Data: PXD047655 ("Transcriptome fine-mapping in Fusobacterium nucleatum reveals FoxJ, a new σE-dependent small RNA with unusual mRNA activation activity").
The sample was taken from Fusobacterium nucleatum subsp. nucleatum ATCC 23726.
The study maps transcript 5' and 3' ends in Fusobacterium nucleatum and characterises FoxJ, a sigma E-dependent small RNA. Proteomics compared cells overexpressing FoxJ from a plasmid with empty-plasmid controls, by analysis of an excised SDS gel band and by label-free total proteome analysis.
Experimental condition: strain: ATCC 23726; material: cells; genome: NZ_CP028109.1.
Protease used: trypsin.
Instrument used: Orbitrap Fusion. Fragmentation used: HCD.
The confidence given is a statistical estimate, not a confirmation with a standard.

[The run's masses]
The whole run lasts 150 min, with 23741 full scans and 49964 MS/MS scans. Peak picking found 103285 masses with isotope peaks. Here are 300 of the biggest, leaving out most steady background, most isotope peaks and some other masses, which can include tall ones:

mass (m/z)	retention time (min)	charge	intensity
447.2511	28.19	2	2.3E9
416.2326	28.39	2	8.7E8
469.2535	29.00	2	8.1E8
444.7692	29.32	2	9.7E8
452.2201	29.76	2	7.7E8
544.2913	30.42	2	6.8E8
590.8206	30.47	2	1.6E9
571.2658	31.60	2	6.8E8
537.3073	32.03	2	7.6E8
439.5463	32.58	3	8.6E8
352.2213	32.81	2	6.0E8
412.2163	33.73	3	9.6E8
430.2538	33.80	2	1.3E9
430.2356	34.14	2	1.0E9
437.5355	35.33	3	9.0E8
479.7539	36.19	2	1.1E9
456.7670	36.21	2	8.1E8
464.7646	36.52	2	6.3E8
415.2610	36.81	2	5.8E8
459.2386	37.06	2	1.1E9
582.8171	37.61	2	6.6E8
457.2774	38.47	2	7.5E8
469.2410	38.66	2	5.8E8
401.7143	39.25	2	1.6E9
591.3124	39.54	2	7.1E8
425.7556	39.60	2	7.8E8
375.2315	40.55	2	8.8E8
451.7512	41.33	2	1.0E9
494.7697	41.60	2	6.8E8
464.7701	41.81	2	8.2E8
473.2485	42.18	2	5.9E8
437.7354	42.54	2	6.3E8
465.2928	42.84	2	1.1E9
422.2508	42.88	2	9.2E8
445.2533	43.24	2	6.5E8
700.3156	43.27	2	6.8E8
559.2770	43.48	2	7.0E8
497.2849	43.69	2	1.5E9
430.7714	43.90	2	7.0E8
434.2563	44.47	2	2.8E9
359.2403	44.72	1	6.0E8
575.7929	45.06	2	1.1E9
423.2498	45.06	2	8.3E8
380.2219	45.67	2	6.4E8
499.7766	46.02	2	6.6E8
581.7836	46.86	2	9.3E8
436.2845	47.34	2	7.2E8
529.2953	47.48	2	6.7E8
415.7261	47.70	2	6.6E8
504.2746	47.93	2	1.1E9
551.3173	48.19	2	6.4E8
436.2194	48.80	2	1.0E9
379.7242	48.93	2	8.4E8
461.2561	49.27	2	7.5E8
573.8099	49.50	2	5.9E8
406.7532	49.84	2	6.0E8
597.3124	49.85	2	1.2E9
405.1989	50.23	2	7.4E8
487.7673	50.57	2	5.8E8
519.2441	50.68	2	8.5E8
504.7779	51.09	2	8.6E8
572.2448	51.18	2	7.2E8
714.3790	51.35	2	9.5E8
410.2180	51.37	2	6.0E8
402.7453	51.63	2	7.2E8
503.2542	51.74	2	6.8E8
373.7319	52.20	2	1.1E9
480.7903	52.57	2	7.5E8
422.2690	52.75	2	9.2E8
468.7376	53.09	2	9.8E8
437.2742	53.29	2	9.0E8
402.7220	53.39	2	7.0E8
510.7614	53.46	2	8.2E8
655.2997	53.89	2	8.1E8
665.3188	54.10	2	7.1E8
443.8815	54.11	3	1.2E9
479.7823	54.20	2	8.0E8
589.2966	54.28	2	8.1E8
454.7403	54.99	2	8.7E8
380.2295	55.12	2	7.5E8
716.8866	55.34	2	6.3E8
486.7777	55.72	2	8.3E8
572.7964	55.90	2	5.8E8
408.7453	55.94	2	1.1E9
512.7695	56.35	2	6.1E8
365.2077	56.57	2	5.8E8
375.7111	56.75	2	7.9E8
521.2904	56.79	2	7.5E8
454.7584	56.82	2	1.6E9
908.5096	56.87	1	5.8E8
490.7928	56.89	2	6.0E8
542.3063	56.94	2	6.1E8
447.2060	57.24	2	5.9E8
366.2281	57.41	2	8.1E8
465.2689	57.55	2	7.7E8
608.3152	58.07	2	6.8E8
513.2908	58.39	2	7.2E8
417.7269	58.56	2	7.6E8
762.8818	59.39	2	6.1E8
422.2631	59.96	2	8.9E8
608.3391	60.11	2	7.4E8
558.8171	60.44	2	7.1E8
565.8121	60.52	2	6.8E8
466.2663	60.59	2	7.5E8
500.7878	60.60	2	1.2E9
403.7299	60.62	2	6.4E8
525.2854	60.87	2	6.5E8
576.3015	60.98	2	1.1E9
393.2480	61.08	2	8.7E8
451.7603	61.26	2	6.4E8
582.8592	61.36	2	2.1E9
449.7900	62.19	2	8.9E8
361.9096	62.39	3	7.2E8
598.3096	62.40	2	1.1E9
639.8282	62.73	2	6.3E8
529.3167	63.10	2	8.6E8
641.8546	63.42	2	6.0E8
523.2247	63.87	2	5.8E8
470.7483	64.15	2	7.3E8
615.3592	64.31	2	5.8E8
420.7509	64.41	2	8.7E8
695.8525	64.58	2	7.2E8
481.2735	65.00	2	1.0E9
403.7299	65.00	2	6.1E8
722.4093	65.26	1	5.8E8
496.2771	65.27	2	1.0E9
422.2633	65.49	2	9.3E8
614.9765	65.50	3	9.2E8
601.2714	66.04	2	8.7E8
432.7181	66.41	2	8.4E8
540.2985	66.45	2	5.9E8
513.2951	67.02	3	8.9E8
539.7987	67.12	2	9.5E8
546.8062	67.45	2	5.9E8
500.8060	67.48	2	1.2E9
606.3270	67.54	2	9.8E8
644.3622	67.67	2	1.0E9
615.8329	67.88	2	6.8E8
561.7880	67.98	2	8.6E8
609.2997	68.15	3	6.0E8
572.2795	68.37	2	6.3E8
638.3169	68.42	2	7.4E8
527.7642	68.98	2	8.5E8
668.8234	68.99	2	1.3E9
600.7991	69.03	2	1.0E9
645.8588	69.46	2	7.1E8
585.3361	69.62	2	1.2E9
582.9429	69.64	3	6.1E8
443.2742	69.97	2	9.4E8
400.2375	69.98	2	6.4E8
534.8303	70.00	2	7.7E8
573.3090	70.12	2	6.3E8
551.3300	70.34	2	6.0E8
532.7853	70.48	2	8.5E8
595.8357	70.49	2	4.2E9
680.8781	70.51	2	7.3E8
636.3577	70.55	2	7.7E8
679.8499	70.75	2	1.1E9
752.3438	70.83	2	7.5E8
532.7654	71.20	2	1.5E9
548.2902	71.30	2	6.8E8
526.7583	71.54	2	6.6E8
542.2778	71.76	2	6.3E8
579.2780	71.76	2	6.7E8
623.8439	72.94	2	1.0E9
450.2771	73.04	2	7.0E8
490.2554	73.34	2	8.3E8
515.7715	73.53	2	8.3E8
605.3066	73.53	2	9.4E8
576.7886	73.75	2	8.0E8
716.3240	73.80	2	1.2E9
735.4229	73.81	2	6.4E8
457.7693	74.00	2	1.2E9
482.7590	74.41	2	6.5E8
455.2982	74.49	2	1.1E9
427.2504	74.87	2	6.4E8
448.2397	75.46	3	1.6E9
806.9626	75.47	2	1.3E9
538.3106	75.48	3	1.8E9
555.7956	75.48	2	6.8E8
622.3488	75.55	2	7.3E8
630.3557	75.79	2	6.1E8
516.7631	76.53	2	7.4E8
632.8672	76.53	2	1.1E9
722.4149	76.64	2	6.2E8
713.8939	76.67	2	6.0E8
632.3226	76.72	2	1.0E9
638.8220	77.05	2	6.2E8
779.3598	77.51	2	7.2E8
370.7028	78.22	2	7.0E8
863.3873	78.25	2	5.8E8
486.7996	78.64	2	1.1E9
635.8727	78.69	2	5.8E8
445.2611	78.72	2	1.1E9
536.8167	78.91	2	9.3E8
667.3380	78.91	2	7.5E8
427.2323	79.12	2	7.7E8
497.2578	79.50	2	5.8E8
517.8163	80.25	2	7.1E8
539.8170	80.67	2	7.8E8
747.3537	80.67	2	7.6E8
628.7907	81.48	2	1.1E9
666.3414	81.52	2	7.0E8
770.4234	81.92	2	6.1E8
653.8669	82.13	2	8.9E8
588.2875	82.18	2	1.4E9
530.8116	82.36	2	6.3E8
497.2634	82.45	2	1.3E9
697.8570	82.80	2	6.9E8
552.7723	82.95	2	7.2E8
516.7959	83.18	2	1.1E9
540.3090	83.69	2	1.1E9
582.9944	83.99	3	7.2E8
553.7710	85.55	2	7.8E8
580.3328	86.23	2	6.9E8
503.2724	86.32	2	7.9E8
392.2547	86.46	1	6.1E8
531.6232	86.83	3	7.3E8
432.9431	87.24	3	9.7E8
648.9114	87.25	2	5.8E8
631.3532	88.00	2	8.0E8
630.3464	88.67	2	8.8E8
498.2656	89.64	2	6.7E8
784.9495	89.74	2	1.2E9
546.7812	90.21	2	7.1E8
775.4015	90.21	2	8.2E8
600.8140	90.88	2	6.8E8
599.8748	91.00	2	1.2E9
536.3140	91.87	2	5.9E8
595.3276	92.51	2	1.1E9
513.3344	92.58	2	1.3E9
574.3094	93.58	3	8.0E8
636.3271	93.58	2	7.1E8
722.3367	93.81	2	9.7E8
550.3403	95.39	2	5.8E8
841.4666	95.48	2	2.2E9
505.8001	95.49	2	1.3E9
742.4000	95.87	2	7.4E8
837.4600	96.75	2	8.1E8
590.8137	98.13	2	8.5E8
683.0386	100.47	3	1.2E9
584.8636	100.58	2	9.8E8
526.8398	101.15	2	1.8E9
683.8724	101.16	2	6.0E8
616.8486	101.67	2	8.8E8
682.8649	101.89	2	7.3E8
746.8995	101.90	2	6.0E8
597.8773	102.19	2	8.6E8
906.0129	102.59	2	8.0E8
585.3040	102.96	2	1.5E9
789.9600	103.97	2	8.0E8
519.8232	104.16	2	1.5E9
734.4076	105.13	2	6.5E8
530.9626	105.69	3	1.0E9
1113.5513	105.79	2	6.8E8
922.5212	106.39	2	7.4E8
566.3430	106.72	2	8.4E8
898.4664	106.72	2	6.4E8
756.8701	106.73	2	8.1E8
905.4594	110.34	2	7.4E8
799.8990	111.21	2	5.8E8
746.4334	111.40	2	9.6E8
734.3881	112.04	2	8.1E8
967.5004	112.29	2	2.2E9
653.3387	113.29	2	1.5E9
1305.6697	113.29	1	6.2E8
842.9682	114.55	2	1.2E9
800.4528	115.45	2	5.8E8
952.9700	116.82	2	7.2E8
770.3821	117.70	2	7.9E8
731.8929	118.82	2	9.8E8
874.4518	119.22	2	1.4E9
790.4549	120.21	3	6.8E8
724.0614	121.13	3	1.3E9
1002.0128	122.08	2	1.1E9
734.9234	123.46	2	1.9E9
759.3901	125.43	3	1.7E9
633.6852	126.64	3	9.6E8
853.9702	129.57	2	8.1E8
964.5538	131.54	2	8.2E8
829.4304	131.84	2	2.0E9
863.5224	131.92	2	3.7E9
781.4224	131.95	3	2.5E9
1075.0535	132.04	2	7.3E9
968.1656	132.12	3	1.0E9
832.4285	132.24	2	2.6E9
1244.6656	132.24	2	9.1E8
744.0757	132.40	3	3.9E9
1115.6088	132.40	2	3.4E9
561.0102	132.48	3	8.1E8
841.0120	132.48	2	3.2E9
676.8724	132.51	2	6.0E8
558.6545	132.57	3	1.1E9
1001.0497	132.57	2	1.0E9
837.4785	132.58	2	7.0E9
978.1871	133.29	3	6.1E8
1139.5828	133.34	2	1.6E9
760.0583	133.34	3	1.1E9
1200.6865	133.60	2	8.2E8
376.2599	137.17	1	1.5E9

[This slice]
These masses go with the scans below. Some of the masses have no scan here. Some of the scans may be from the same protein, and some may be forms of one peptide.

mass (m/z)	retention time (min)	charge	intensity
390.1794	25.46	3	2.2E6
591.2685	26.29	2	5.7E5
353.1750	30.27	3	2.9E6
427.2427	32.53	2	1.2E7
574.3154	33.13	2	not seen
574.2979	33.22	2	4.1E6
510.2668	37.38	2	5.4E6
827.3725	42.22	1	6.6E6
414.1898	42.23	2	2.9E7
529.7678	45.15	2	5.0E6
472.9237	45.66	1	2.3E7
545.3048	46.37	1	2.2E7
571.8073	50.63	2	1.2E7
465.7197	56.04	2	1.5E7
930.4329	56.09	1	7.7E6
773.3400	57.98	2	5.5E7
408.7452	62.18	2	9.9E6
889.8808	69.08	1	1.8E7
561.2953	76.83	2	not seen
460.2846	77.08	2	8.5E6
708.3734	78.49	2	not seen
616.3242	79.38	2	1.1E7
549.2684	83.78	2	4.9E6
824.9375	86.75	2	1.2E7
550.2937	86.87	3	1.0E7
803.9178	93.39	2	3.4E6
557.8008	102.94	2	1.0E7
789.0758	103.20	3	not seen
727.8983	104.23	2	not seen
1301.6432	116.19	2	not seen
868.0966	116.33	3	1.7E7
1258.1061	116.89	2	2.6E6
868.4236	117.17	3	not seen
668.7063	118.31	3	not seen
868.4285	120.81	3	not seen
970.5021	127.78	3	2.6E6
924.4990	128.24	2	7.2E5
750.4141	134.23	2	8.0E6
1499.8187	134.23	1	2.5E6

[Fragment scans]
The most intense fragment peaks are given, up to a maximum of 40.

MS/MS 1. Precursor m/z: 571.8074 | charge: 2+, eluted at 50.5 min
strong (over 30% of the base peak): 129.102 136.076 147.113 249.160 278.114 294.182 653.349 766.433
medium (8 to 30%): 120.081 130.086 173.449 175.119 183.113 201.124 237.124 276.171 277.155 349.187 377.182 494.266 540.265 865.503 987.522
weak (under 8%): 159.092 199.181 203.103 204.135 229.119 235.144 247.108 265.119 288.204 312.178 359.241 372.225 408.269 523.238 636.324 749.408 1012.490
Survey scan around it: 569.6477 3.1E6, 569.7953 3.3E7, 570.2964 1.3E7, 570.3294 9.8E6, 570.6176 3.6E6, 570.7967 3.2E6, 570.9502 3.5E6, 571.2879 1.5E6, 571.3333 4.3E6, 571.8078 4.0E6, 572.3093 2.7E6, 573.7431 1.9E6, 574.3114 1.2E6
Likeliest peptide: GGYVLINNHR
P(correct): 0.99
Protein: Alanine racemase (alr, Q8RGA2)
Annotated peaks: 136.076 is imm(Y) | 766.433 is y6 | 653.349 is y5 | 278.114 is b3 | 175.119 is y1 | 540.265 is y4 | 865.503 is y7 | 377.182 is b4 | 349.187 is a4 | 523.238 is y4-17 | 749.408 is y6-17 | 636.324 is y5-17 | 312.178 is y2

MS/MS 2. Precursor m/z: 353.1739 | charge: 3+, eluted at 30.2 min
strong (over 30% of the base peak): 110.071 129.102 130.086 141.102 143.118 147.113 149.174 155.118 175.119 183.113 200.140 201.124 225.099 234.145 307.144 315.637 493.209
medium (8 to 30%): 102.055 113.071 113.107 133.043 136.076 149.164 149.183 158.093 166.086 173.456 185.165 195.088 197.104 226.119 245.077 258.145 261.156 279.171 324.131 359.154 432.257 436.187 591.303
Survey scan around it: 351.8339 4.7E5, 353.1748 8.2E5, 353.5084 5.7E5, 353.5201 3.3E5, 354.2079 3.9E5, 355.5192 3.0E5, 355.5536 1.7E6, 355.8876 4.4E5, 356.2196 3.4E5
Likeliest peptide: NLISHGEC[Carbamidomethyl]K
P(correct): 0.99
Protein: CBS domain protein (HMPREF0397_0486, D5RBA1)
Annotated peaks: 129.102 is y1-18 | 307.144 is y2 | 110.071 is imm(H) | 315.637 is y5^2 | 493.209 is y4 | 147.113 is y1 | 130.086 is y1-17 | 200.140 is a2 | 133.043 is imm(C(cam)) | 359.154 is y6^2 | 324.131 is internal HGE | 436.187 is y3 | 102.055 is imm(E)

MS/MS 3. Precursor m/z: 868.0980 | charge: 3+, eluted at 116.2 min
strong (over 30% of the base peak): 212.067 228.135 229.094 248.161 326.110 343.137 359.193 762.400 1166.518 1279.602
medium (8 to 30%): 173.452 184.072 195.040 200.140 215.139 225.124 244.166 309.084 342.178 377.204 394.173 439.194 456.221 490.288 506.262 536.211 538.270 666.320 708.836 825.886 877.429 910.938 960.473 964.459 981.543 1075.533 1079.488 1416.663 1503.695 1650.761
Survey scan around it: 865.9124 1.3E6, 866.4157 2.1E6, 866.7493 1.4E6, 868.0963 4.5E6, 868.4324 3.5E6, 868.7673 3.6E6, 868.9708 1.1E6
Likeliest peptide: NNNLNLVGIFSHLSDSDGNTIETK
P(correct): 0.99
Protein: Alanine racemase (alr, Q8RGA2)
Annotated peaks: 229.094 is b2 | 1166.518 is y11 | 248.161 is y2 | 343.137 is b3 | 228.135 is internal NL | 212.067 is b2-17 | 762.400 is y7 | 326.110 is b3-17 | 359.193 is y3-18 | 1279.602 is y12 | 377.204 is y3 | 200.140 is internal NL-28 | 910.938 is y17^2 | 215.139 is internal TI | 964.459 is y9 | 456.221 is b4 | 1416.663 is y13 | 1503.695 is y14 | 877.429 is y8 | 960.473 is y18^2 | 708.836 is y13^2 | 490.288 is y4 | 1079.488 is y10 | 666.320 is b6-17 | 1650.761 is y15 | 439.194 is b4-17 | 342.178 is internal NNL | 825.886 is y15^2

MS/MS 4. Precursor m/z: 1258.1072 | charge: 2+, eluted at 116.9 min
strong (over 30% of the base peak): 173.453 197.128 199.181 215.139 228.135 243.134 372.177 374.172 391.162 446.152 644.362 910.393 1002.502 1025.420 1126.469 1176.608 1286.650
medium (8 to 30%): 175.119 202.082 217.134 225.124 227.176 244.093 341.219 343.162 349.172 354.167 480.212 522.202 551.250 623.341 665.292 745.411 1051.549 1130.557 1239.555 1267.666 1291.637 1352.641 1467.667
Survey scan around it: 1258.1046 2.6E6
Likeliest peptide: unknown

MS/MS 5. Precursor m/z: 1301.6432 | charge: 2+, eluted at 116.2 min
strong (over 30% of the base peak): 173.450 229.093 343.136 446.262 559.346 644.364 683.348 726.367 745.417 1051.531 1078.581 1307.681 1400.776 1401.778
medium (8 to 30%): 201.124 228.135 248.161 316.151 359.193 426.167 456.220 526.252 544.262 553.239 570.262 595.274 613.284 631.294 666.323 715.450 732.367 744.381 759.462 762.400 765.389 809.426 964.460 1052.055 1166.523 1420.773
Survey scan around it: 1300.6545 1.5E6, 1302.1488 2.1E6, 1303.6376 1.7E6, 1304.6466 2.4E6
The same neutral mass as scan 3, at another charge and at about the same time. The peaks in common include scan 3's b2, b3, b4, y2, y7, y9 and y11.
Likeliest peptide: NNNLNLVGIFSHLSDSDGNTIETK
P(correct): 0.90
Protein: Alanine racemase (alr, Q8RGA2)
Annotated peaks: 229.093 is b2 | 343.136 is b3 | 683.348 is b6 | 762.400 is y7 | 1166.523 is y11 | 359.193 is y3-18 | 456.220 is b4 | 248.161 is y2 | 553.239 is b5-17 | 316.151 is internal LSD | 570.262 is b5 | 964.460 is y9 | 666.323 is b6-17 | 631.294 is y12-18^2 | 765.389 is b7-17

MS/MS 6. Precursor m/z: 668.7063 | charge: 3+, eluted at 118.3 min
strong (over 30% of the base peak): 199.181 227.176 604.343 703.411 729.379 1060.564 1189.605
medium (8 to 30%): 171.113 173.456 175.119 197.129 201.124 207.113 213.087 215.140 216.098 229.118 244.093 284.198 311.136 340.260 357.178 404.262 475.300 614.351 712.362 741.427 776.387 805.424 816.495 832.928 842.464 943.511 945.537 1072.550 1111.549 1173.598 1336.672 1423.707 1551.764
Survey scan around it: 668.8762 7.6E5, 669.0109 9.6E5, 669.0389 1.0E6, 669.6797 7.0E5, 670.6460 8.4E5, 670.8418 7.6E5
Likeliest peptide: ILILGASFEDELVEATKR
P(correct): 0.99
Protein: Alanine racemase (alr, Q8RGA2)
Annotated peaks: 199.181 is a2 | 227.176 is b2 | 1060.564 is y9 | 1189.605 is y10 | 604.343 is y5 | 703.411 is y6 | 945.537 is y8 | 816.495 is y7 | 175.119 is y1 | 475.300 is y4 | 1336.672 is y11 | 1423.707 is y12 | 284.198 is internal ILG | 340.260 is b3 | 776.387 is y14^2 | 229.118 is internal VE | 1551.764 is y14 | 216.098 is internal GAS | 201.124 is internal VE-28 | 171.113 is internal LG | 712.362 is y12^2 | 832.928 is y15^2 | 404.262 is y3

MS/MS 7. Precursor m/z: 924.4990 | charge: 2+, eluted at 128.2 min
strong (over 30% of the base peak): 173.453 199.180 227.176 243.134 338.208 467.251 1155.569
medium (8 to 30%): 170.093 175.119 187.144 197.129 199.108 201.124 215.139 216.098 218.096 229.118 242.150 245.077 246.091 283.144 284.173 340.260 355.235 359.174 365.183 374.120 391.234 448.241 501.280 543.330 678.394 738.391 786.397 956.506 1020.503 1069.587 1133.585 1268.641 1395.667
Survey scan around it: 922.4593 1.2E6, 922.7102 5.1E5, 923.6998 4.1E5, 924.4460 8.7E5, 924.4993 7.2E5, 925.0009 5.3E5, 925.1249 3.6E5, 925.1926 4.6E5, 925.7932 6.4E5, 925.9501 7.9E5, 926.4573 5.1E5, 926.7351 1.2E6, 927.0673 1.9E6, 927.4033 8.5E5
Relative to scan 6, this peptide measures about 156.11 Da lighter. The peaks in common include that scan's b2 and b3. Moved by the same mass: that scan's y14 to 1395.667 (y13 here).
Likeliest peptide: ILILGASFEDELVEATK
P(correct): 0.55
Protein: Alanine racemase (alr, Q8RGA2), if the peptide is right
Annotated peaks: 227.176 is b2 | 199.180 is a2 | 340.260 is b3 | 242.150 is internal LGA | 1395.667 is y13 | 355.235 is internal ILGA | 216.098 is internal GAS | 374.120 is internal EDE | 448.241 is y4

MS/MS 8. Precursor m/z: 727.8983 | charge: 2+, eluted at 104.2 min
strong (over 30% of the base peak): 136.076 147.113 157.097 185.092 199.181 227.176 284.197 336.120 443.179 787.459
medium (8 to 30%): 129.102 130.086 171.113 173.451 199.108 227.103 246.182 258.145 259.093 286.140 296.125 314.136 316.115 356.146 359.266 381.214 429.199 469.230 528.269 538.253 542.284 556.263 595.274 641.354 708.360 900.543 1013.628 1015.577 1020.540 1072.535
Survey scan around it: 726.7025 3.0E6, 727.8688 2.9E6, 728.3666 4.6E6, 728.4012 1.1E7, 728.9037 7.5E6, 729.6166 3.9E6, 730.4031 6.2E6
Likeliest peptide: LIGVFSENTIFSK
P(correct): 0.90
Protein: CBS domain protein (HMPREF0397_0486, D5RBA1)
Annotated peaks: 199.181 is a2 | 284.197 is b3 | 147.113 is y1 | 227.176 is b2 | 129.102 is y1-18 | 381.214 is y3 | 1072.535 is y9 | 130.086 is y1-17
Likely also present: DGYVALQLGFDEK, charge 2, m/z 727.86; its peaks: 336.120 is b3 | 538.253 is y4 | 595.274 is y5 | 708.360 is y6 | 1020.540 is y9

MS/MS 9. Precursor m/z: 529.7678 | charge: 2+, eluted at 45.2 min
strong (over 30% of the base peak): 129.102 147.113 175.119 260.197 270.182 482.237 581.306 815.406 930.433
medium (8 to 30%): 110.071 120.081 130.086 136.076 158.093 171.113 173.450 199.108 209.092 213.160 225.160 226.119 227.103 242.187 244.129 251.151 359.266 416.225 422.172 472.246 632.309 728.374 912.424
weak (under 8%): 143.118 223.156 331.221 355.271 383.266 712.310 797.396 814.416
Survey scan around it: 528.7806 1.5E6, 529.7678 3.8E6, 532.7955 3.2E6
Likeliest peptide: KDSFVSYGR
P(correct): 0.99
Protein: Alanine racemase (alr, Q8RGA2)
Annotated peaks: 930.433 is y8 | 815.406 is y7 | 482.237 is y4 | 581.306 is y5 | 175.119 is y1 | 728.374 is y6 | 227.103 is b2-17 | 244.129 is b2 | 226.119 is b2-18 | 120.081 is imm(F) | 912.424 is y8-18 | 158.093 is y1-17 | 136.076 is imm(Y) | 797.396 is y7-18

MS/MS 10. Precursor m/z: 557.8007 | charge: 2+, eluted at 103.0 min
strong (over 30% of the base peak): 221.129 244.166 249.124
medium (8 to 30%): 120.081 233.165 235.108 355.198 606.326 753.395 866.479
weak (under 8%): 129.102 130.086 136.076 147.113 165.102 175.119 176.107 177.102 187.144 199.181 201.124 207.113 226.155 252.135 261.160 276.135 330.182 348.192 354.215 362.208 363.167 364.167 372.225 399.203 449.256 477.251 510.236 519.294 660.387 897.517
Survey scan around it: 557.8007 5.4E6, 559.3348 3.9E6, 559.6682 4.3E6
Likeliest peptide: TFLFSFQPK
P(correct): 0.99
Protein: Uncharacterized protein (HMPREF0397_0703, D5RBW8)
Annotated peaks: 221.129 is a2 | 249.124 is b2 | 244.166 is y2 | 120.081 is imm(F) | 753.395 is y6 | 606.326 is y5 | 866.479 is y7 | 355.198 is y3-17 | 233.165 is internal FL-28 | 235.108 is internal FS | 129.102 is y1-18 | 261.160 is internal FL | 276.135 is internal FQ | 354.215 is y3-18 | 226.155 is y2-18 | 147.113 is y1 | 363.167 is internal SFQ | 348.192 is internal LFS | 207.113 is internal FS-28 | 510.236 is internal FSFQ | 330.182 is internal LFS-18 | 519.294 is y4 | 372.225 is y3 | 362.208 is b3 | 130.086 is y1-17

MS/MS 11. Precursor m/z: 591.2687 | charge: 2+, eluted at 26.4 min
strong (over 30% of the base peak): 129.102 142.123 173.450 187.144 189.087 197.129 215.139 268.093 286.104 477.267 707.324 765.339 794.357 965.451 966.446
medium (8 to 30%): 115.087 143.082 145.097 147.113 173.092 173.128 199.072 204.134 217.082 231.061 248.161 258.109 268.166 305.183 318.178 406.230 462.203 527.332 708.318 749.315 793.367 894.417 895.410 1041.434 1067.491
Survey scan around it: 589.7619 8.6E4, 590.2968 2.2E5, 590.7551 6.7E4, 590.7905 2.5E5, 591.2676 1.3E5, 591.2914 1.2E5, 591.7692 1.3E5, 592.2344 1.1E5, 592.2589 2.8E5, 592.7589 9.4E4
Likeliest peptide: DSDVTNSGTGTK
P(correct): 0.65
Protein: Autotransporter domain-containing protein (DNF10_07270, A0A323TUB9), if the peptide is right
Annotated peaks: 129.102 is y1-18 | 305.183 is y3 | 406.230 is y4 | 147.113 is y1 | 248.161 is y2
Likely also present: ITATSNDATTGK, charge 2, m/z 590.30; its peaks: 204.134 is y2 | 215.139 is b2 | 477.267 is y5 | 793.367 is y8 | 894.417 is y9 | 965.451 is y10

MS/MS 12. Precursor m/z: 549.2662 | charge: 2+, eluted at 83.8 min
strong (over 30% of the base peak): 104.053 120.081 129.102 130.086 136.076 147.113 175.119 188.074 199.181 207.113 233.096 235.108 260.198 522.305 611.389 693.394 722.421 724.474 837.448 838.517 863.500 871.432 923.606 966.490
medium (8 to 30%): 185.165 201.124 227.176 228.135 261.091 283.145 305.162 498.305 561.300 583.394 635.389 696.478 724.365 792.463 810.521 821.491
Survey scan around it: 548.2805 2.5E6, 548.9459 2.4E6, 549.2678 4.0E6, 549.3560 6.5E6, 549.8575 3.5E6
Likeliest peptide: MEDSISIFR
P(correct): 0.99
Protein: CBS domain protein (HMPREF0397_0486, D5RBA1)
Annotated peaks: 837.448 is y7 | 120.081 is imm(F) | 722.421 is y6 | 233.096 is a2 | 104.053 is imm(M) | 175.119 is y1 | 522.305 is y4 | 966.490 is y8 | 261.091 is b2 | 305.162 is y2-17 | 635.389 is y5

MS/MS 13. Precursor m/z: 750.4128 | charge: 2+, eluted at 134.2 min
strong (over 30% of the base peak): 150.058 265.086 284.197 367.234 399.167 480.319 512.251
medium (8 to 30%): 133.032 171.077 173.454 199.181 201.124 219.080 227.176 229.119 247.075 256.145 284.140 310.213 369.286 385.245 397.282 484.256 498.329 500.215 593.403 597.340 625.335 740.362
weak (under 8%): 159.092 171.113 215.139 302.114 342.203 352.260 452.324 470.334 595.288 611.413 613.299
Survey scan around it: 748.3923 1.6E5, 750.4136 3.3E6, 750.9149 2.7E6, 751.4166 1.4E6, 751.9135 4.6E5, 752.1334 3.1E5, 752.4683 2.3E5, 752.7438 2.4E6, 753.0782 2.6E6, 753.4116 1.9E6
Likeliest peptide: ILGILTPWDLLDM
P(correct): 0.95
Protein: CBS domain protein (HMPREF0397_0486, D5RBA1)
Annotated peaks: 399.167 is internal PWD | 284.197 is b3 | 265.086 is y2 | 512.251 is internal PWDL | 150.058 is y1 | 199.181 is a2 | 227.176 is b2 | 369.286 is a4 | 397.282 is b4 | 500.215 is internal TPWD | 625.335 is internal PWDLL | 385.245 is internal GILT | 740.362 is internal PWDLLD | 593.403 is b6-18 | 247.075 is y2-18 | 342.203 is internal DLL | 159.092 is imm(W) | 611.413 is b6

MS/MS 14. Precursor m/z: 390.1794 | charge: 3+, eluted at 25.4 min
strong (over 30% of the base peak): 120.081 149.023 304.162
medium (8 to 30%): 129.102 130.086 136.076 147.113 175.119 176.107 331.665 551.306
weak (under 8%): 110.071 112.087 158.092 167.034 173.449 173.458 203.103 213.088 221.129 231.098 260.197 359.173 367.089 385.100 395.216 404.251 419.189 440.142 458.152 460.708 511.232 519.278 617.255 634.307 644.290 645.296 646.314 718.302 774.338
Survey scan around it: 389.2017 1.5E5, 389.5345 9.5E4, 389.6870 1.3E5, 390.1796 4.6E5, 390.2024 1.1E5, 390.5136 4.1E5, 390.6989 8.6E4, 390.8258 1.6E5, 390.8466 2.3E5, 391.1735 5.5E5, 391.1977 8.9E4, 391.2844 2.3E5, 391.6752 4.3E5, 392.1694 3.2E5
Likeliest peptide: FTEESRDER
P(correct): 0.99
Protein: Penicillin-binding protein, transpeptidase domain protein (ftsI, D5RCE1)
Annotated peaks: 120.081 is imm(F) | 304.162 is y2 | 175.119 is y1 | 331.665 is y5^2 | 511.232 is y8^2 | 645.296 is y5-17 | 221.129 is a2 | 460.708 is y7^2 | 774.338 is y6-17 | 419.189 is y3 | 158.092 is y1-17 | 112.087 is imm(R-17)

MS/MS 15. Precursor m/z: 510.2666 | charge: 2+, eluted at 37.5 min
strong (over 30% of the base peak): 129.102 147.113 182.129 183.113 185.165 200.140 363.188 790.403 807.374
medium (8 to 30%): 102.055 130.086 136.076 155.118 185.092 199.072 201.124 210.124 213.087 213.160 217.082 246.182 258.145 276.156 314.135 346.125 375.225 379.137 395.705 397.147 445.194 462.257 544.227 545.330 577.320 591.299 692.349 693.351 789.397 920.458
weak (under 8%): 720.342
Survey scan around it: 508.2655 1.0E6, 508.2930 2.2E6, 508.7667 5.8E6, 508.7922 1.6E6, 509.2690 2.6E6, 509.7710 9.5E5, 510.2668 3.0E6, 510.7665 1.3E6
Likeliest peptide: VISEEVSEK
P(correct): 0.99
Protein: Penicillin-binding protein, transpeptidase domain protein (ftsI, D5RCE1)
Annotated peaks: 185.165 is a2 | 807.374 is y7 | 183.113 is internal IS-18 | 129.102 is y1-18 | 363.188 is y3 | 147.113 is y1 | 346.125 is internal SEE | 217.082 is internal SE | 276.156 is y2 | 213.160 is b2 | 258.145 is y2-18 | 130.086 is y1-17 | 462.257 is y4 | 591.299 is y5 | 201.124 is internal IS | 445.194 is internal SEEV | 920.458 is y8 | 102.055 is imm(E) | 199.072 is internal SE-18 | 720.342 is y6
Likely also present: QVPDTTEVK, charge 2, m/z 508.77; its peaks: 246.182 is y2 | 375.225 is y3 | 577.320 is y5 | 692.349 is y6 | 789.397 is y7

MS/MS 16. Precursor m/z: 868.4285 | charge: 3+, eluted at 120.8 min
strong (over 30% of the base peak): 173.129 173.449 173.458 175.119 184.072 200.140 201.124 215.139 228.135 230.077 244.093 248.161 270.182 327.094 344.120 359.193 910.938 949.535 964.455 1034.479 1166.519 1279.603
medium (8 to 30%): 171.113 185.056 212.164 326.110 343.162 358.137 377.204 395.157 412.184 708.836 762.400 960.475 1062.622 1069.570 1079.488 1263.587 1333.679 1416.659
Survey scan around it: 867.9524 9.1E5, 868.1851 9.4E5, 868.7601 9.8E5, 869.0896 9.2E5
Relative to scan 3, this peptide measures about 0.99 Da heavier. Recurring here: that scan's y9, y10, y11, y12, y13, y13^2, y17^2 and y18^2. Moved by the same mass: that scan's b3 to 344.120.
Likeliest peptide: NN[Deamidated]NLNLVGIFSHLSDSDGNTIETK
P(correct): 0.65
Lower-ranked matches: N[Deamidated]NNLNLVGIFSHLSDSDGNTIETK (confidence 0.30)
The peaks do not settle the modification site.
Protein: Alanine racemase (alr, Q8RGA2)
Annotated peaks under the best match: 248.161 is y2 | 1279.603 is y12 | 1166.519 is y11 | 230.077 is b2 | 327.094 is b3-17 | 359.193 is y3-18 | 344.120 is b3 | 964.455 is y9 | 270.182 is internal LVG | 910.938 is y17^2 | 762.400 is y7 | 377.204 is y3 | 708.836 is y13^2 | 343.162 is internal N[Deamidated]NL | 960.475 is y18^2 | 1079.488 is y10 | 1416.659 is y13 | 326.110 is b3-18

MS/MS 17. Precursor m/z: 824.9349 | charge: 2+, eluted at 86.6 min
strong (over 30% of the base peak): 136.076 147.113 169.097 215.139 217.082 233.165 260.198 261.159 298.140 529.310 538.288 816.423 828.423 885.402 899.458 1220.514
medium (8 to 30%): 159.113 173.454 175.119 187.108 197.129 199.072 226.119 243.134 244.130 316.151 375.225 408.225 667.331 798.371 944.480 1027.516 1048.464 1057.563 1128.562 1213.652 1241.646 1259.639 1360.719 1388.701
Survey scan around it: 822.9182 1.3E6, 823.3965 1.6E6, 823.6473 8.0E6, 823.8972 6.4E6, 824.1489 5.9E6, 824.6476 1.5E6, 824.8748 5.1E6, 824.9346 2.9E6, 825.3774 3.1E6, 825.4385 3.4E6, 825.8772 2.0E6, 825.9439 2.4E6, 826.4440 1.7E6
Likeliest peptide: RNEELSVAQTLFNK
P(correct): 0.99
Protein: CBS domain protein (HMPREF0397_0486, D5RBA1)
Annotated peaks: 261.159 is y2 | 147.113 is y1 | 816.423 is prec-17^2 | 828.423 is b7 | 899.458 is b8 | 1213.652 is a11 | 408.225 is y3 | 1128.562 is b10 | 1027.516 is b9 | 1241.646 is b11 | 1388.701 is b12 | 1360.719 is y12-18 | 244.130 is y2-17

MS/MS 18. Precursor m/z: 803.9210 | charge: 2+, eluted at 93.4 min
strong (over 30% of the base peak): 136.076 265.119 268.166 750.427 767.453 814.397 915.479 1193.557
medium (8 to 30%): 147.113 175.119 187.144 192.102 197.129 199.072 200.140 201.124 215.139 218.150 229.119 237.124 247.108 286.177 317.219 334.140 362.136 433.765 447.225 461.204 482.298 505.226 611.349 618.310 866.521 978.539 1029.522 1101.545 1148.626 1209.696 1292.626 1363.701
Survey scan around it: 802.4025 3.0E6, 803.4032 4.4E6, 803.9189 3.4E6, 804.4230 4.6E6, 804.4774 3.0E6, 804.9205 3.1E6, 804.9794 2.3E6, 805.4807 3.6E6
Likeliest peptide: YTISINPSLLNDEK
P(correct): 0.90
Protein: Penicillin-binding protein, transpeptidase domain protein (ftsI, D5RCE1)
Annotated peaks: 136.076 is imm(Y) | 915.479 is y8 | 265.119 is b2 | 147.113 is y1 | 237.124 is a2 | 247.108 is b2-18 | 447.225 is b4-18 | 1029.522 is y9 | 505.226 is y4 | 618.310 is y5

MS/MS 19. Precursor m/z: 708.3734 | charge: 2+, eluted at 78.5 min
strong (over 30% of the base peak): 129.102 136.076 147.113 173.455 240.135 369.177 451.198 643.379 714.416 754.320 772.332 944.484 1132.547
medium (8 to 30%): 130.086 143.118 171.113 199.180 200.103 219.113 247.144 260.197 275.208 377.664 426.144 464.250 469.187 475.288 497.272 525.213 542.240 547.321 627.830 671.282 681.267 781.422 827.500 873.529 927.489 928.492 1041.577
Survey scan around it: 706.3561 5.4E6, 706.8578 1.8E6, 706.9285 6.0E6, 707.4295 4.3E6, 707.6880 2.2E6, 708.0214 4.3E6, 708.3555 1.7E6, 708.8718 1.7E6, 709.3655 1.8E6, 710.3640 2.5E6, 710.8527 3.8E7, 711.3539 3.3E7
Likeliest peptide: LGIGMYSFTGNKK
P(correct): 0.99
Protein: Alanine racemase (alr, Q8RGA2)
Annotated peaks: 129.102 is y1-18 | 136.076 is imm(Y) | 147.113 is y1 | 944.484 is y8 | 1132.547 is y10 | 781.422 is y7 | 130.086 is y1-17 | 275.208 is y2 | 143.118 is a2 | 171.113 is b2 | 547.321 is y5

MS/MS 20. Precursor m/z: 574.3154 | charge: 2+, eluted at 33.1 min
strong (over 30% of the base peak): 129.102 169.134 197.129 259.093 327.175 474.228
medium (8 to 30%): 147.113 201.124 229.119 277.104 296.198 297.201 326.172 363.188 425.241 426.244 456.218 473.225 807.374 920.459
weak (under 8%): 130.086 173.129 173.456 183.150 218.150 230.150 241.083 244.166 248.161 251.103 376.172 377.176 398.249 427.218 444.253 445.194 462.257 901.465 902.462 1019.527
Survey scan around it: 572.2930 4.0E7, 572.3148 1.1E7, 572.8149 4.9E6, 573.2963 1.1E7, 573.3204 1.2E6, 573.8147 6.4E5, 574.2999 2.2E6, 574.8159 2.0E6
Against scan 15, this peptide measures about 128.10 Da heavier. Recurring here: scan 15's y1, y3, y4, y7 and y8.
Likeliest peptide: KVISEEVSEK
P(correct): 0.90
Protein: Penicillin-binding protein, transpeptidase domain protein (ftsI, D5RCE1)
Annotated peaks: 129.102 is y1-18 | 920.459 is y8 | 147.113 is y1 | 807.374 is y7 | 363.188 is y3 | 1019.527 is y9 | 130.086 is y1-17 | 462.257 is y4

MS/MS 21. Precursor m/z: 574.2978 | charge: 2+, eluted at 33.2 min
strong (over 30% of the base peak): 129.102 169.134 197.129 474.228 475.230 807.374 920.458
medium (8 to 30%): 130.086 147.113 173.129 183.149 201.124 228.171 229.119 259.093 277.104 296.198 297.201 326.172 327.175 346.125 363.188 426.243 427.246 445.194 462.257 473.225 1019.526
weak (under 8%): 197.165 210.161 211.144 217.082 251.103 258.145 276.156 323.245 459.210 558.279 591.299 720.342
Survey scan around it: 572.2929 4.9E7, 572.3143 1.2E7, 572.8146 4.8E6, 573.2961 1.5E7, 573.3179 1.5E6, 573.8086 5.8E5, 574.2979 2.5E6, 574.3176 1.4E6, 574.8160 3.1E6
Relative to scan 15, the neutral mass is about 128.06 Da heavier. Shared peaks include scan 15's y1, y2, y3, y4, y5, y6, y7 and y8.
Likeliest peptide: QVISEEVSEK
P(correct): 0.99
Protein: a variant or close relative of Penicillin-binding protein, transpeptidase domain protein (ftsI, D5RCE1)
Annotated peaks: 129.102 is y1-18 | 920.458 is y8 | 807.374 is y7 | 363.188 is y3 | 147.113 is y1 | 1019.526 is y9 | 462.257 is y4 | 346.125 is internal SEE | 445.194 is internal SEEV | 130.086 is y1-17 | 459.210 is internal ISEE | 591.299 is y5 | 258.145 is y2-18 | 276.156 is y2 | 720.342 is y6

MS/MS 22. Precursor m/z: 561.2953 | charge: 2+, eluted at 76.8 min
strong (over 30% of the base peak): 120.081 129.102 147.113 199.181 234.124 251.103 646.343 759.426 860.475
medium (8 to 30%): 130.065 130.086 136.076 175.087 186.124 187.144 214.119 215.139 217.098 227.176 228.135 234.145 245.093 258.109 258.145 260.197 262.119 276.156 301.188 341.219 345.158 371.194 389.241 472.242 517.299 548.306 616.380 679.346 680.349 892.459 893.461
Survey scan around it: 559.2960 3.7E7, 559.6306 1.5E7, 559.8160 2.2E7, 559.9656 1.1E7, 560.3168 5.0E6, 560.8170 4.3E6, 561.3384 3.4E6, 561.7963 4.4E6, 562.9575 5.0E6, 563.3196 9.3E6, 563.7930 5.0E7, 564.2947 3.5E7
Likeliest peptide: NFTLEQIEK
P(correct): 0.99
Protein: Alanine racemase (alr, Q8RGA2)
Annotated peaks: 234.124 is a2 | 120.081 is imm(F) | 860.475 is y7 | 147.113 is y1 | 129.102 is y1-18 | 646.343 is y5 | 759.426 is y6 | 371.194 is internal LEQ | 130.086 is y1-17 | 472.242 is internal TLEQ | 345.158 is b3-18 | 262.119 is b2 | 389.241 is y3 | 215.139 is internal TL | 517.299 is y4 | 258.145 is y2-18 | 258.109 is internal EQ | 276.156 is y2 | 245.093 is b2-17 | 187.144 is internal TL-28

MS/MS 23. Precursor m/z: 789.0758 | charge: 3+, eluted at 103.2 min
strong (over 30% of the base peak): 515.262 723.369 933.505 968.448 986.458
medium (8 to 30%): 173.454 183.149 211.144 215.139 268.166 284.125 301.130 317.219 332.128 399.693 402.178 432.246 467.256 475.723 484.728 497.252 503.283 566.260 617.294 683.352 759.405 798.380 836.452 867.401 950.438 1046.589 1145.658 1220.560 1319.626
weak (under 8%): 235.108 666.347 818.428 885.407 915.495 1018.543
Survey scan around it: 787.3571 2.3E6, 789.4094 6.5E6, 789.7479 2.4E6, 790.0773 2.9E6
Likeliest peptide: HYTLPADSTYAVLPIGYADGLK
P(correct): 0.99
Protein: Alanine racemase (alr, Q8RGA2)
Annotated peaks: 933.505 is y9 | 968.448 is b9-18 | 723.369 is y7 | 515.262 is b4 | 986.458 is b9 | 1220.560 is b11 | 183.149 is internal LP-28 | 1046.589 is y10 | 798.380 is b7 | 484.728 is b9-18^2 | 317.219 is y3 | 617.294 is internal PIGYAD | 566.260 is b10-18^2 | 503.283 is y5 | 284.125 is internal PAD | 301.130 is b2 | 836.452 is y8 | 497.252 is b4-18 | 399.693 is b7^2 | 867.401 is b8-18 | 432.246 is y4 | 211.144 is internal LP | 467.256 is y9^2 | 683.352 is b6 | 1319.626 is b12 | 268.166 is internal PIG | 215.139 is internal TL | 1145.658 is y11 | 402.178 is b3 | 666.347 is y6 | 915.495 is y9-18 | 885.407 is b8 | 235.108 is internal YA

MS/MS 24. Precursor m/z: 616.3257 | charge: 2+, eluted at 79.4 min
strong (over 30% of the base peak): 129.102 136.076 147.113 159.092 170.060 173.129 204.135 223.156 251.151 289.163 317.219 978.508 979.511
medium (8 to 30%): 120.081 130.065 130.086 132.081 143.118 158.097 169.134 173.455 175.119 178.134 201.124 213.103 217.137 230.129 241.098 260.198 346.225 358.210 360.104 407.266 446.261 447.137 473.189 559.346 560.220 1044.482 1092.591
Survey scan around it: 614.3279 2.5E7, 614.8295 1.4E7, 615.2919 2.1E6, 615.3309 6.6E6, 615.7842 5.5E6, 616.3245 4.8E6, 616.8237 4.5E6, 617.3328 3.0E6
Likeliest peptide: LSDDEIIEIGK
P(correct): 0.99
Protein: CBS domain protein (HMPREF0397_0486, D5RBA1)
Annotated peaks: 147.113 is y1 | 129.102 is y1-18 | 173.129 is a2 | 204.135 is y2 | 317.219 is y3 | 130.086 is y1-17 | 446.261 is y4 | 201.124 is b2 | 559.346 is y5 | 360.104 is internal DDE | 447.137 is internal SDDE | 473.189 is internal DDEI | 560.220 is b5

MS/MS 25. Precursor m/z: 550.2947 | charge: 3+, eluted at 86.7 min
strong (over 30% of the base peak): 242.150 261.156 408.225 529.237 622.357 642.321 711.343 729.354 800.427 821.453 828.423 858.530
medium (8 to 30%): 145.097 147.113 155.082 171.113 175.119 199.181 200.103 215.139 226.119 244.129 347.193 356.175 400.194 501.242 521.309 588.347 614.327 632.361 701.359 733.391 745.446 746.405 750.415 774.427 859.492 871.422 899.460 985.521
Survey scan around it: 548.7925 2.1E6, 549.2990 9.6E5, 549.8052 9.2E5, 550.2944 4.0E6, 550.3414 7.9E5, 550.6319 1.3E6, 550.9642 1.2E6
The same neutral mass as scan 17, in a different charge state and at about the same time. Shared peaks include that scan's b7, b8, y1, y2 and y3.
Likeliest peptide: RNEELSVAQTLFNK
P(correct): 0.99
Protein: CBS domain protein (HMPREF0397_0486, D5RBA1)
Annotated peaks: 711.343 is b6-18 | 729.354 is b6 | 529.237 is b4 | 800.427 is a7 | 828.423 is b7 | 408.225 is y3 | 261.156 is y2 | 642.321 is b5 | 622.357 is y5 | 821.453 is y7 | 147.113 is y1 | 701.359 is a6 | 400.194 is b3 | 733.391 is y6-17 | 899.460 is b8 | 521.309 is y4 | 171.113 is internal VA | 750.415 is y6 | 200.103 is internal AQ | 215.139 is internal TL | 614.327 is a5 | 244.129 is y2-17 | 356.175 is b6-18^2 | 501.242 is a4
Likely also present: IQILTAIAEK, charge 2, m/z 550.34; its peaks: 242.150 is b2 | 347.193 is y3 | 632.361 is y6 | 745.446 is y7 | 858.530 is y8

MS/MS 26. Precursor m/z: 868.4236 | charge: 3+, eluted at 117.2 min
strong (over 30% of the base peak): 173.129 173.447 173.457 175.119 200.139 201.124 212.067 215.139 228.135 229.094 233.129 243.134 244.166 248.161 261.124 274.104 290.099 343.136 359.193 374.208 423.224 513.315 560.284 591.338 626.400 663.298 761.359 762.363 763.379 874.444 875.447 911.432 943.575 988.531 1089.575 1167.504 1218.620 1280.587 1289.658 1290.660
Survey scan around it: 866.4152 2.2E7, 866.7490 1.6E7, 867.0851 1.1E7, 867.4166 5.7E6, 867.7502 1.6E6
Against scan 3, the neutral mass is about 0.98 Da heavier. The peaks in common include scan 3's b2, b3 and y2. Moved by the same mass, divided by the ion's charge: scan 3's y7 to 763.379, y11 to 1167.504, y12 to 1280.587, y17^2 to 911.432.
Likeliest peptide: NNNLNLVGIFSHLSDSDGN[Deamidated]TIETK
P(correct): 0.90
Protein: Alanine racemase (alr, Q8RGA2)
Annotated peaks: 229.094 is b2 | 248.161 is y2 | 1167.504 is y11 | 212.067 is b2-17 | 591.338 is y5 | 343.136 is b3 | 763.379 is y7 | 274.104 is internal GN[Deamidated]T | 1280.587 is y12 | 359.193 is y3-18 | 290.099 is internal SDS | 911.432 is y17^2

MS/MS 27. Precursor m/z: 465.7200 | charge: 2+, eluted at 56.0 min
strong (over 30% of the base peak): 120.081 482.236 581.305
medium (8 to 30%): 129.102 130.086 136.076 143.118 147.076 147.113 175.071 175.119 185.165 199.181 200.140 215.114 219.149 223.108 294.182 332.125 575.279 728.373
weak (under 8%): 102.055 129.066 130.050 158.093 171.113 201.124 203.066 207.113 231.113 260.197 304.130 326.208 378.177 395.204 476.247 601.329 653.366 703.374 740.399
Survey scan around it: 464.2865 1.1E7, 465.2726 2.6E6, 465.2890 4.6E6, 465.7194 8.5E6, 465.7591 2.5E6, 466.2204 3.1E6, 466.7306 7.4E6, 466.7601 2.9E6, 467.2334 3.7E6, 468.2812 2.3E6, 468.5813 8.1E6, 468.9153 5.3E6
Compared with scan 9, the neutral mass is about 128.10 Da lighter. The peaks in common include that scan's y1, y4, y5 and y6.
Likeliest peptide: DSFVSYGR
P(correct): 0.99
Protein: Alanine racemase (alr, Q8RGA2)
Annotated peaks: 120.081 is imm(F) | 482.236 is y4 | 581.305 is y5 | 136.076 is imm(Y) | 175.071 is a2 | 175.119 is y1 | 728.373 is y6 | 332.125 is b3-18 | 215.114 is y2-17 | 395.204 is y3 | 158.093 is y1-17 | 203.066 is b2 | 378.177 is y3-17

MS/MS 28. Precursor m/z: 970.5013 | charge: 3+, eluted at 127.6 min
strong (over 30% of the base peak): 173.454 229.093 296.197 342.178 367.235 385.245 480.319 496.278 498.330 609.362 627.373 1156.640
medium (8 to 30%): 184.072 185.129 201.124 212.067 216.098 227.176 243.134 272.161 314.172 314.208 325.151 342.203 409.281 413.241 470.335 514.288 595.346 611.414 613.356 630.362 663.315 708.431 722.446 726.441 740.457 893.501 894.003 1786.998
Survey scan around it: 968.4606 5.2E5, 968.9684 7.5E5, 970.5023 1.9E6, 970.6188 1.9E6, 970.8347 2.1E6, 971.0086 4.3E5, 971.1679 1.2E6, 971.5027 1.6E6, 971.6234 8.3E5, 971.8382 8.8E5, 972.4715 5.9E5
Likeliest peptide: NNIFQSQYEPGSIFKPLIVAAAMNEK
P(correct): 0.60
Protein: Penicillin-binding protein, transpeptidase domain protein (ftsI, D5RCE1), if the peptide is right
Annotated peaks: 229.093 is b2 | 342.178 is b3 | 1156.640 is y11 | 894.003 is y17^2+i | 212.067 is b2-17 | 893.501 is y17^2 | 630.362 is internal PGSIFK | 325.151 is b3-17 | 663.315 is y6

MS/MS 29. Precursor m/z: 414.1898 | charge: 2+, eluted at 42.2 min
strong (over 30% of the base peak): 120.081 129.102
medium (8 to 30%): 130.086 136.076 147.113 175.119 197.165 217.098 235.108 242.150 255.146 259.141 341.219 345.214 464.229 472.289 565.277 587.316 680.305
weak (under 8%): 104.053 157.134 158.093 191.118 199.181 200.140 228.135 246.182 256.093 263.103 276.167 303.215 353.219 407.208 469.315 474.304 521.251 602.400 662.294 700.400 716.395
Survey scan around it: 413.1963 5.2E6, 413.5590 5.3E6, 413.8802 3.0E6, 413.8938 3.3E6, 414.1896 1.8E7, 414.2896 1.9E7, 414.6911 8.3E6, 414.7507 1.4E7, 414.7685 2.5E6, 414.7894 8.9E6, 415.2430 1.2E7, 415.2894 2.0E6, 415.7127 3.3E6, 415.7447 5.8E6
Likeliest peptide: FDTGMTR
P(correct): 0.99
Protein: Alanine racemase (alr, Q8RGA2)
Annotated peaks: 120.081 is imm(F) | 565.277 is y5 | 175.119 is y1 | 464.229 is y4 | 235.108 is a2 | 259.141 is y2-17 | 680.305 is y6 | 662.294 is y6-18 | 263.103 is b2 | 158.093 is y1-17 | 104.053 is imm(M) | 276.167 is y2 | 407.208 is y3

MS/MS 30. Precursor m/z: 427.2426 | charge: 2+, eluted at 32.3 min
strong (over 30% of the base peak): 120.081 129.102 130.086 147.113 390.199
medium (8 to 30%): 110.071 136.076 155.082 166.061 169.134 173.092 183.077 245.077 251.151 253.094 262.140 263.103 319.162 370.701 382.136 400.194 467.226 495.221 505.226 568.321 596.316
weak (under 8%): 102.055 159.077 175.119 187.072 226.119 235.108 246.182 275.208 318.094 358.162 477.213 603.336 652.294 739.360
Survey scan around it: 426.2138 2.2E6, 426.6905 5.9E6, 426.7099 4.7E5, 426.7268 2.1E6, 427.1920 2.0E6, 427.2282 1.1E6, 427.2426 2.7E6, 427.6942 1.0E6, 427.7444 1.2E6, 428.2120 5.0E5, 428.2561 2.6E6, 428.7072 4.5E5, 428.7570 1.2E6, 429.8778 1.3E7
Likeliest peptide: IHDEIVK
P(correct): 0.99
Protein: Penicillin-binding protein, transpeptidase domain protein (ftsI, D5RCE1)
Annotated peaks: 129.102 is y1-18 | 147.113 is y1 | 130.086 is y1-17 | 495.221 is b4 | 110.071 is imm(H) | 382.136 is internal HDE | 370.701 is y6^2 | 251.151 is b2 | 467.226 is a4 | 358.162 is internal DEI | 246.182 is y2 | 102.055 is imm(E) | 477.213 is b4-18 | 603.336 is y5
Likely also present: EAFDAGDK, charge 2, m/z 426.69; its peaks: 262.140 is y2 | 319.162 is y3 | 390.199 is y4 | 505.226 is y5 | 652.294 is y6

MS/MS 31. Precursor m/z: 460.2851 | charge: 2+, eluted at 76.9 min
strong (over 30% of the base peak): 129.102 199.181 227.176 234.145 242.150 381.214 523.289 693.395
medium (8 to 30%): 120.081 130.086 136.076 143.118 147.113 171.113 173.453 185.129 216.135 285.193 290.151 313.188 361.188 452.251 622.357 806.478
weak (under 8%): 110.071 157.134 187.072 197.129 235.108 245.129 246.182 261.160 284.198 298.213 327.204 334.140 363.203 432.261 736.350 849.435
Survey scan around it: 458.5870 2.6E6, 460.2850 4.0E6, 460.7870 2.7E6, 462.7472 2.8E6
Likeliest peptide: ILAVAAFSK
P(correct): 0.99
Protein: Penicillin-binding protein, transpeptidase domain protein (ftsI, D5RCE1)
Annotated peaks: 199.181 is a2 | 242.150 is internal AVA | 234.145 is y2 | 227.176 is b2 | 381.214 is y3 | 693.395 is y7 | 129.102 is y1-18 | 523.289 is y5 | 313.188 is internal AVAA | 147.113 is y1 | 120.081 is imm(F) | 171.113 is internal AV | 452.251 is y4 | 130.086 is y1-17 | 622.357 is y6 | 143.118 is internal AV-28 | 185.129 is internal LA | 216.135 is y2-18 | 290.151 is internal AAF | 806.478 is y8 | 284.198 is internal LAV | 298.213 is b3 | 157.134 is internal LA-28 | 363.203 is y3-18 | 235.108 is internal FS

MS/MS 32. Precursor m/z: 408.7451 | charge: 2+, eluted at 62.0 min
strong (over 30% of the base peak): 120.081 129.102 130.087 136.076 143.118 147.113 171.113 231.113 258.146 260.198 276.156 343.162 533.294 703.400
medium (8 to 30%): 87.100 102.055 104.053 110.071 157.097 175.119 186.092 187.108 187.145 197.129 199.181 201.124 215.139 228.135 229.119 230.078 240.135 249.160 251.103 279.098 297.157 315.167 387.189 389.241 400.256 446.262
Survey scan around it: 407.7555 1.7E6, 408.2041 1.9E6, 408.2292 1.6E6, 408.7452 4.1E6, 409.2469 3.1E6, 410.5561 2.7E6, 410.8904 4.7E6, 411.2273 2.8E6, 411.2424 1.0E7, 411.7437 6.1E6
Likeliest peptide: LGISGLEK
P(correct): 0.99
Protein: Penicillin-binding protein, transpeptidase domain protein (ftsI, D5RCE1)
Annotated peaks: 147.113 is y1 | 258.146 is y2-18 | 129.102 is y1-18 | 130.087 is y1-17 | 533.294 is y5 | 703.400 is y7 | 143.118 is a2 | 276.156 is y2 | 171.113 is b2 | 446.262 is y4 | 315.167 is internal GISG | 389.241 is y3 | 102.055 is imm(E) | 387.189 is internal SGLE

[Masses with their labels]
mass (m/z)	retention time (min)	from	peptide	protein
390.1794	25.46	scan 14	FTEESRDER	ftsI
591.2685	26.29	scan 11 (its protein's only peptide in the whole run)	DSDVTNSGTGTK (uncertain)	Autotransporter domain-containing protein (A0A323TUB9), if the peptide is right (rests on one peptide)
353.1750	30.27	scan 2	NLISHGEC[Carbamidomethyl]K	CBS domain protein (D5RBA1)
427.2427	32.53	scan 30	IHDEIVK	ftsI
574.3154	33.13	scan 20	KVISEEVSEK	ftsI
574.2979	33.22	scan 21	QVISEEVSEK	a variant or close relative of ftsI
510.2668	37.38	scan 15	VISEEVSEK	ftsI
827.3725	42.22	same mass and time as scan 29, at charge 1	FDTGMTR	alr
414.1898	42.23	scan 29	FDTGMTR	alr
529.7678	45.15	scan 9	KDSFVSYGR	alr
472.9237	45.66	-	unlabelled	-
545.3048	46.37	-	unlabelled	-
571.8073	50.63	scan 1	GGYVLINNHR	alr
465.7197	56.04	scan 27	DSFVSYGR	alr
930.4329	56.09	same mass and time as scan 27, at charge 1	DSFVSYGR	alr
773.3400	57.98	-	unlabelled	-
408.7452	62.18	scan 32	LGISGLEK	ftsI
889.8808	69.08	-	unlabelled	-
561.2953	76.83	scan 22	NFTLEQIEK	alr
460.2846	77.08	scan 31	ILAVAAFSK	ftsI
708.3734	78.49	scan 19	LGIGMYSFTGNKK	alr
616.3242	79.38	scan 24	LSDDEIIEIGK	CBS domain protein (D5RBA1)
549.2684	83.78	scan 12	MEDSISIFR	CBS domain protein (D5RBA1)
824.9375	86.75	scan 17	RNEELSVAQTLFNK	CBS domain protein (D5RBA1)
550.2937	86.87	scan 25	RNEELSVAQTLFNK	CBS domain protein (D5RBA1)
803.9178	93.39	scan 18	YTISINPSLLNDEK	ftsI
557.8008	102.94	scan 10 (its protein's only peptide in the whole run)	TFLFSFQPK	Uncharacterized protein (D5RBW8) (rests on one peptide)
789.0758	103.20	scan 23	HYTLPADSTYAVLPIGYADGLK	alr
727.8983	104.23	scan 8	LIGVFSENTIFSK	CBS domain protein (D5RBA1)
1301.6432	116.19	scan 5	NNNLNLVGIFSHLSDSDGNTIETK	alr
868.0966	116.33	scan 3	NNNLNLVGIFSHLSDSDGNTIETK	alr
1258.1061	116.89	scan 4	unlabelled	-
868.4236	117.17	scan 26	NNNLNLVGIFSHLSDSDGN[Deamidated]TIETK	alr
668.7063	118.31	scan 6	ILILGASFEDELVEATKR	alr
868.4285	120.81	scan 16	NN[Deamidated]NLNLVGIFSHLSDSDGNTIETK (site uncertain)	alr
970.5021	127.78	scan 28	NNIFQSQYEPGSIFKPLIVAAAMNEK (uncertain)	ftsI, if the peptide is right
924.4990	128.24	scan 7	ILILGASFEDELVEATK (uncertain)	alr, if the peptide is right
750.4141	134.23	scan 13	ILGILTPWDLLDM	CBS domain protein (D5RBA1)
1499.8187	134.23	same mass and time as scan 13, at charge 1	ILGILTPWDLLDM	CBS domain protein (D5RBA1)

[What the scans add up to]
- Scans 1, 3, 5, 6, 9, 16, 19, 22, 23, 26, 27 and 29: 9 peptides of Alanine racemase (alr, Q8RGA2). These scans cover residues 76-93, 121-127, 144-176, 211-223, 245-275 and 281-290 of its 354 residues. Scan 7 may belong here too.
- Scans 2, 8, 12, 13, 17, 24 and 25: 6 peptides of CBS domain protein (HMPREF0397_0486, D5RBA1). These scans cover residues 15-23, 70-78, 149-172, 198-211 and 234-246 of its 246 residues.
- Scans 14, 15, 18, 20, 21, 30, 31 and 32: 8 peptides of Penicillin-binding protein, transpeptidase domain protein (ftsI, D5RCE1) or of its close relatives. Scan 28 may belong here too.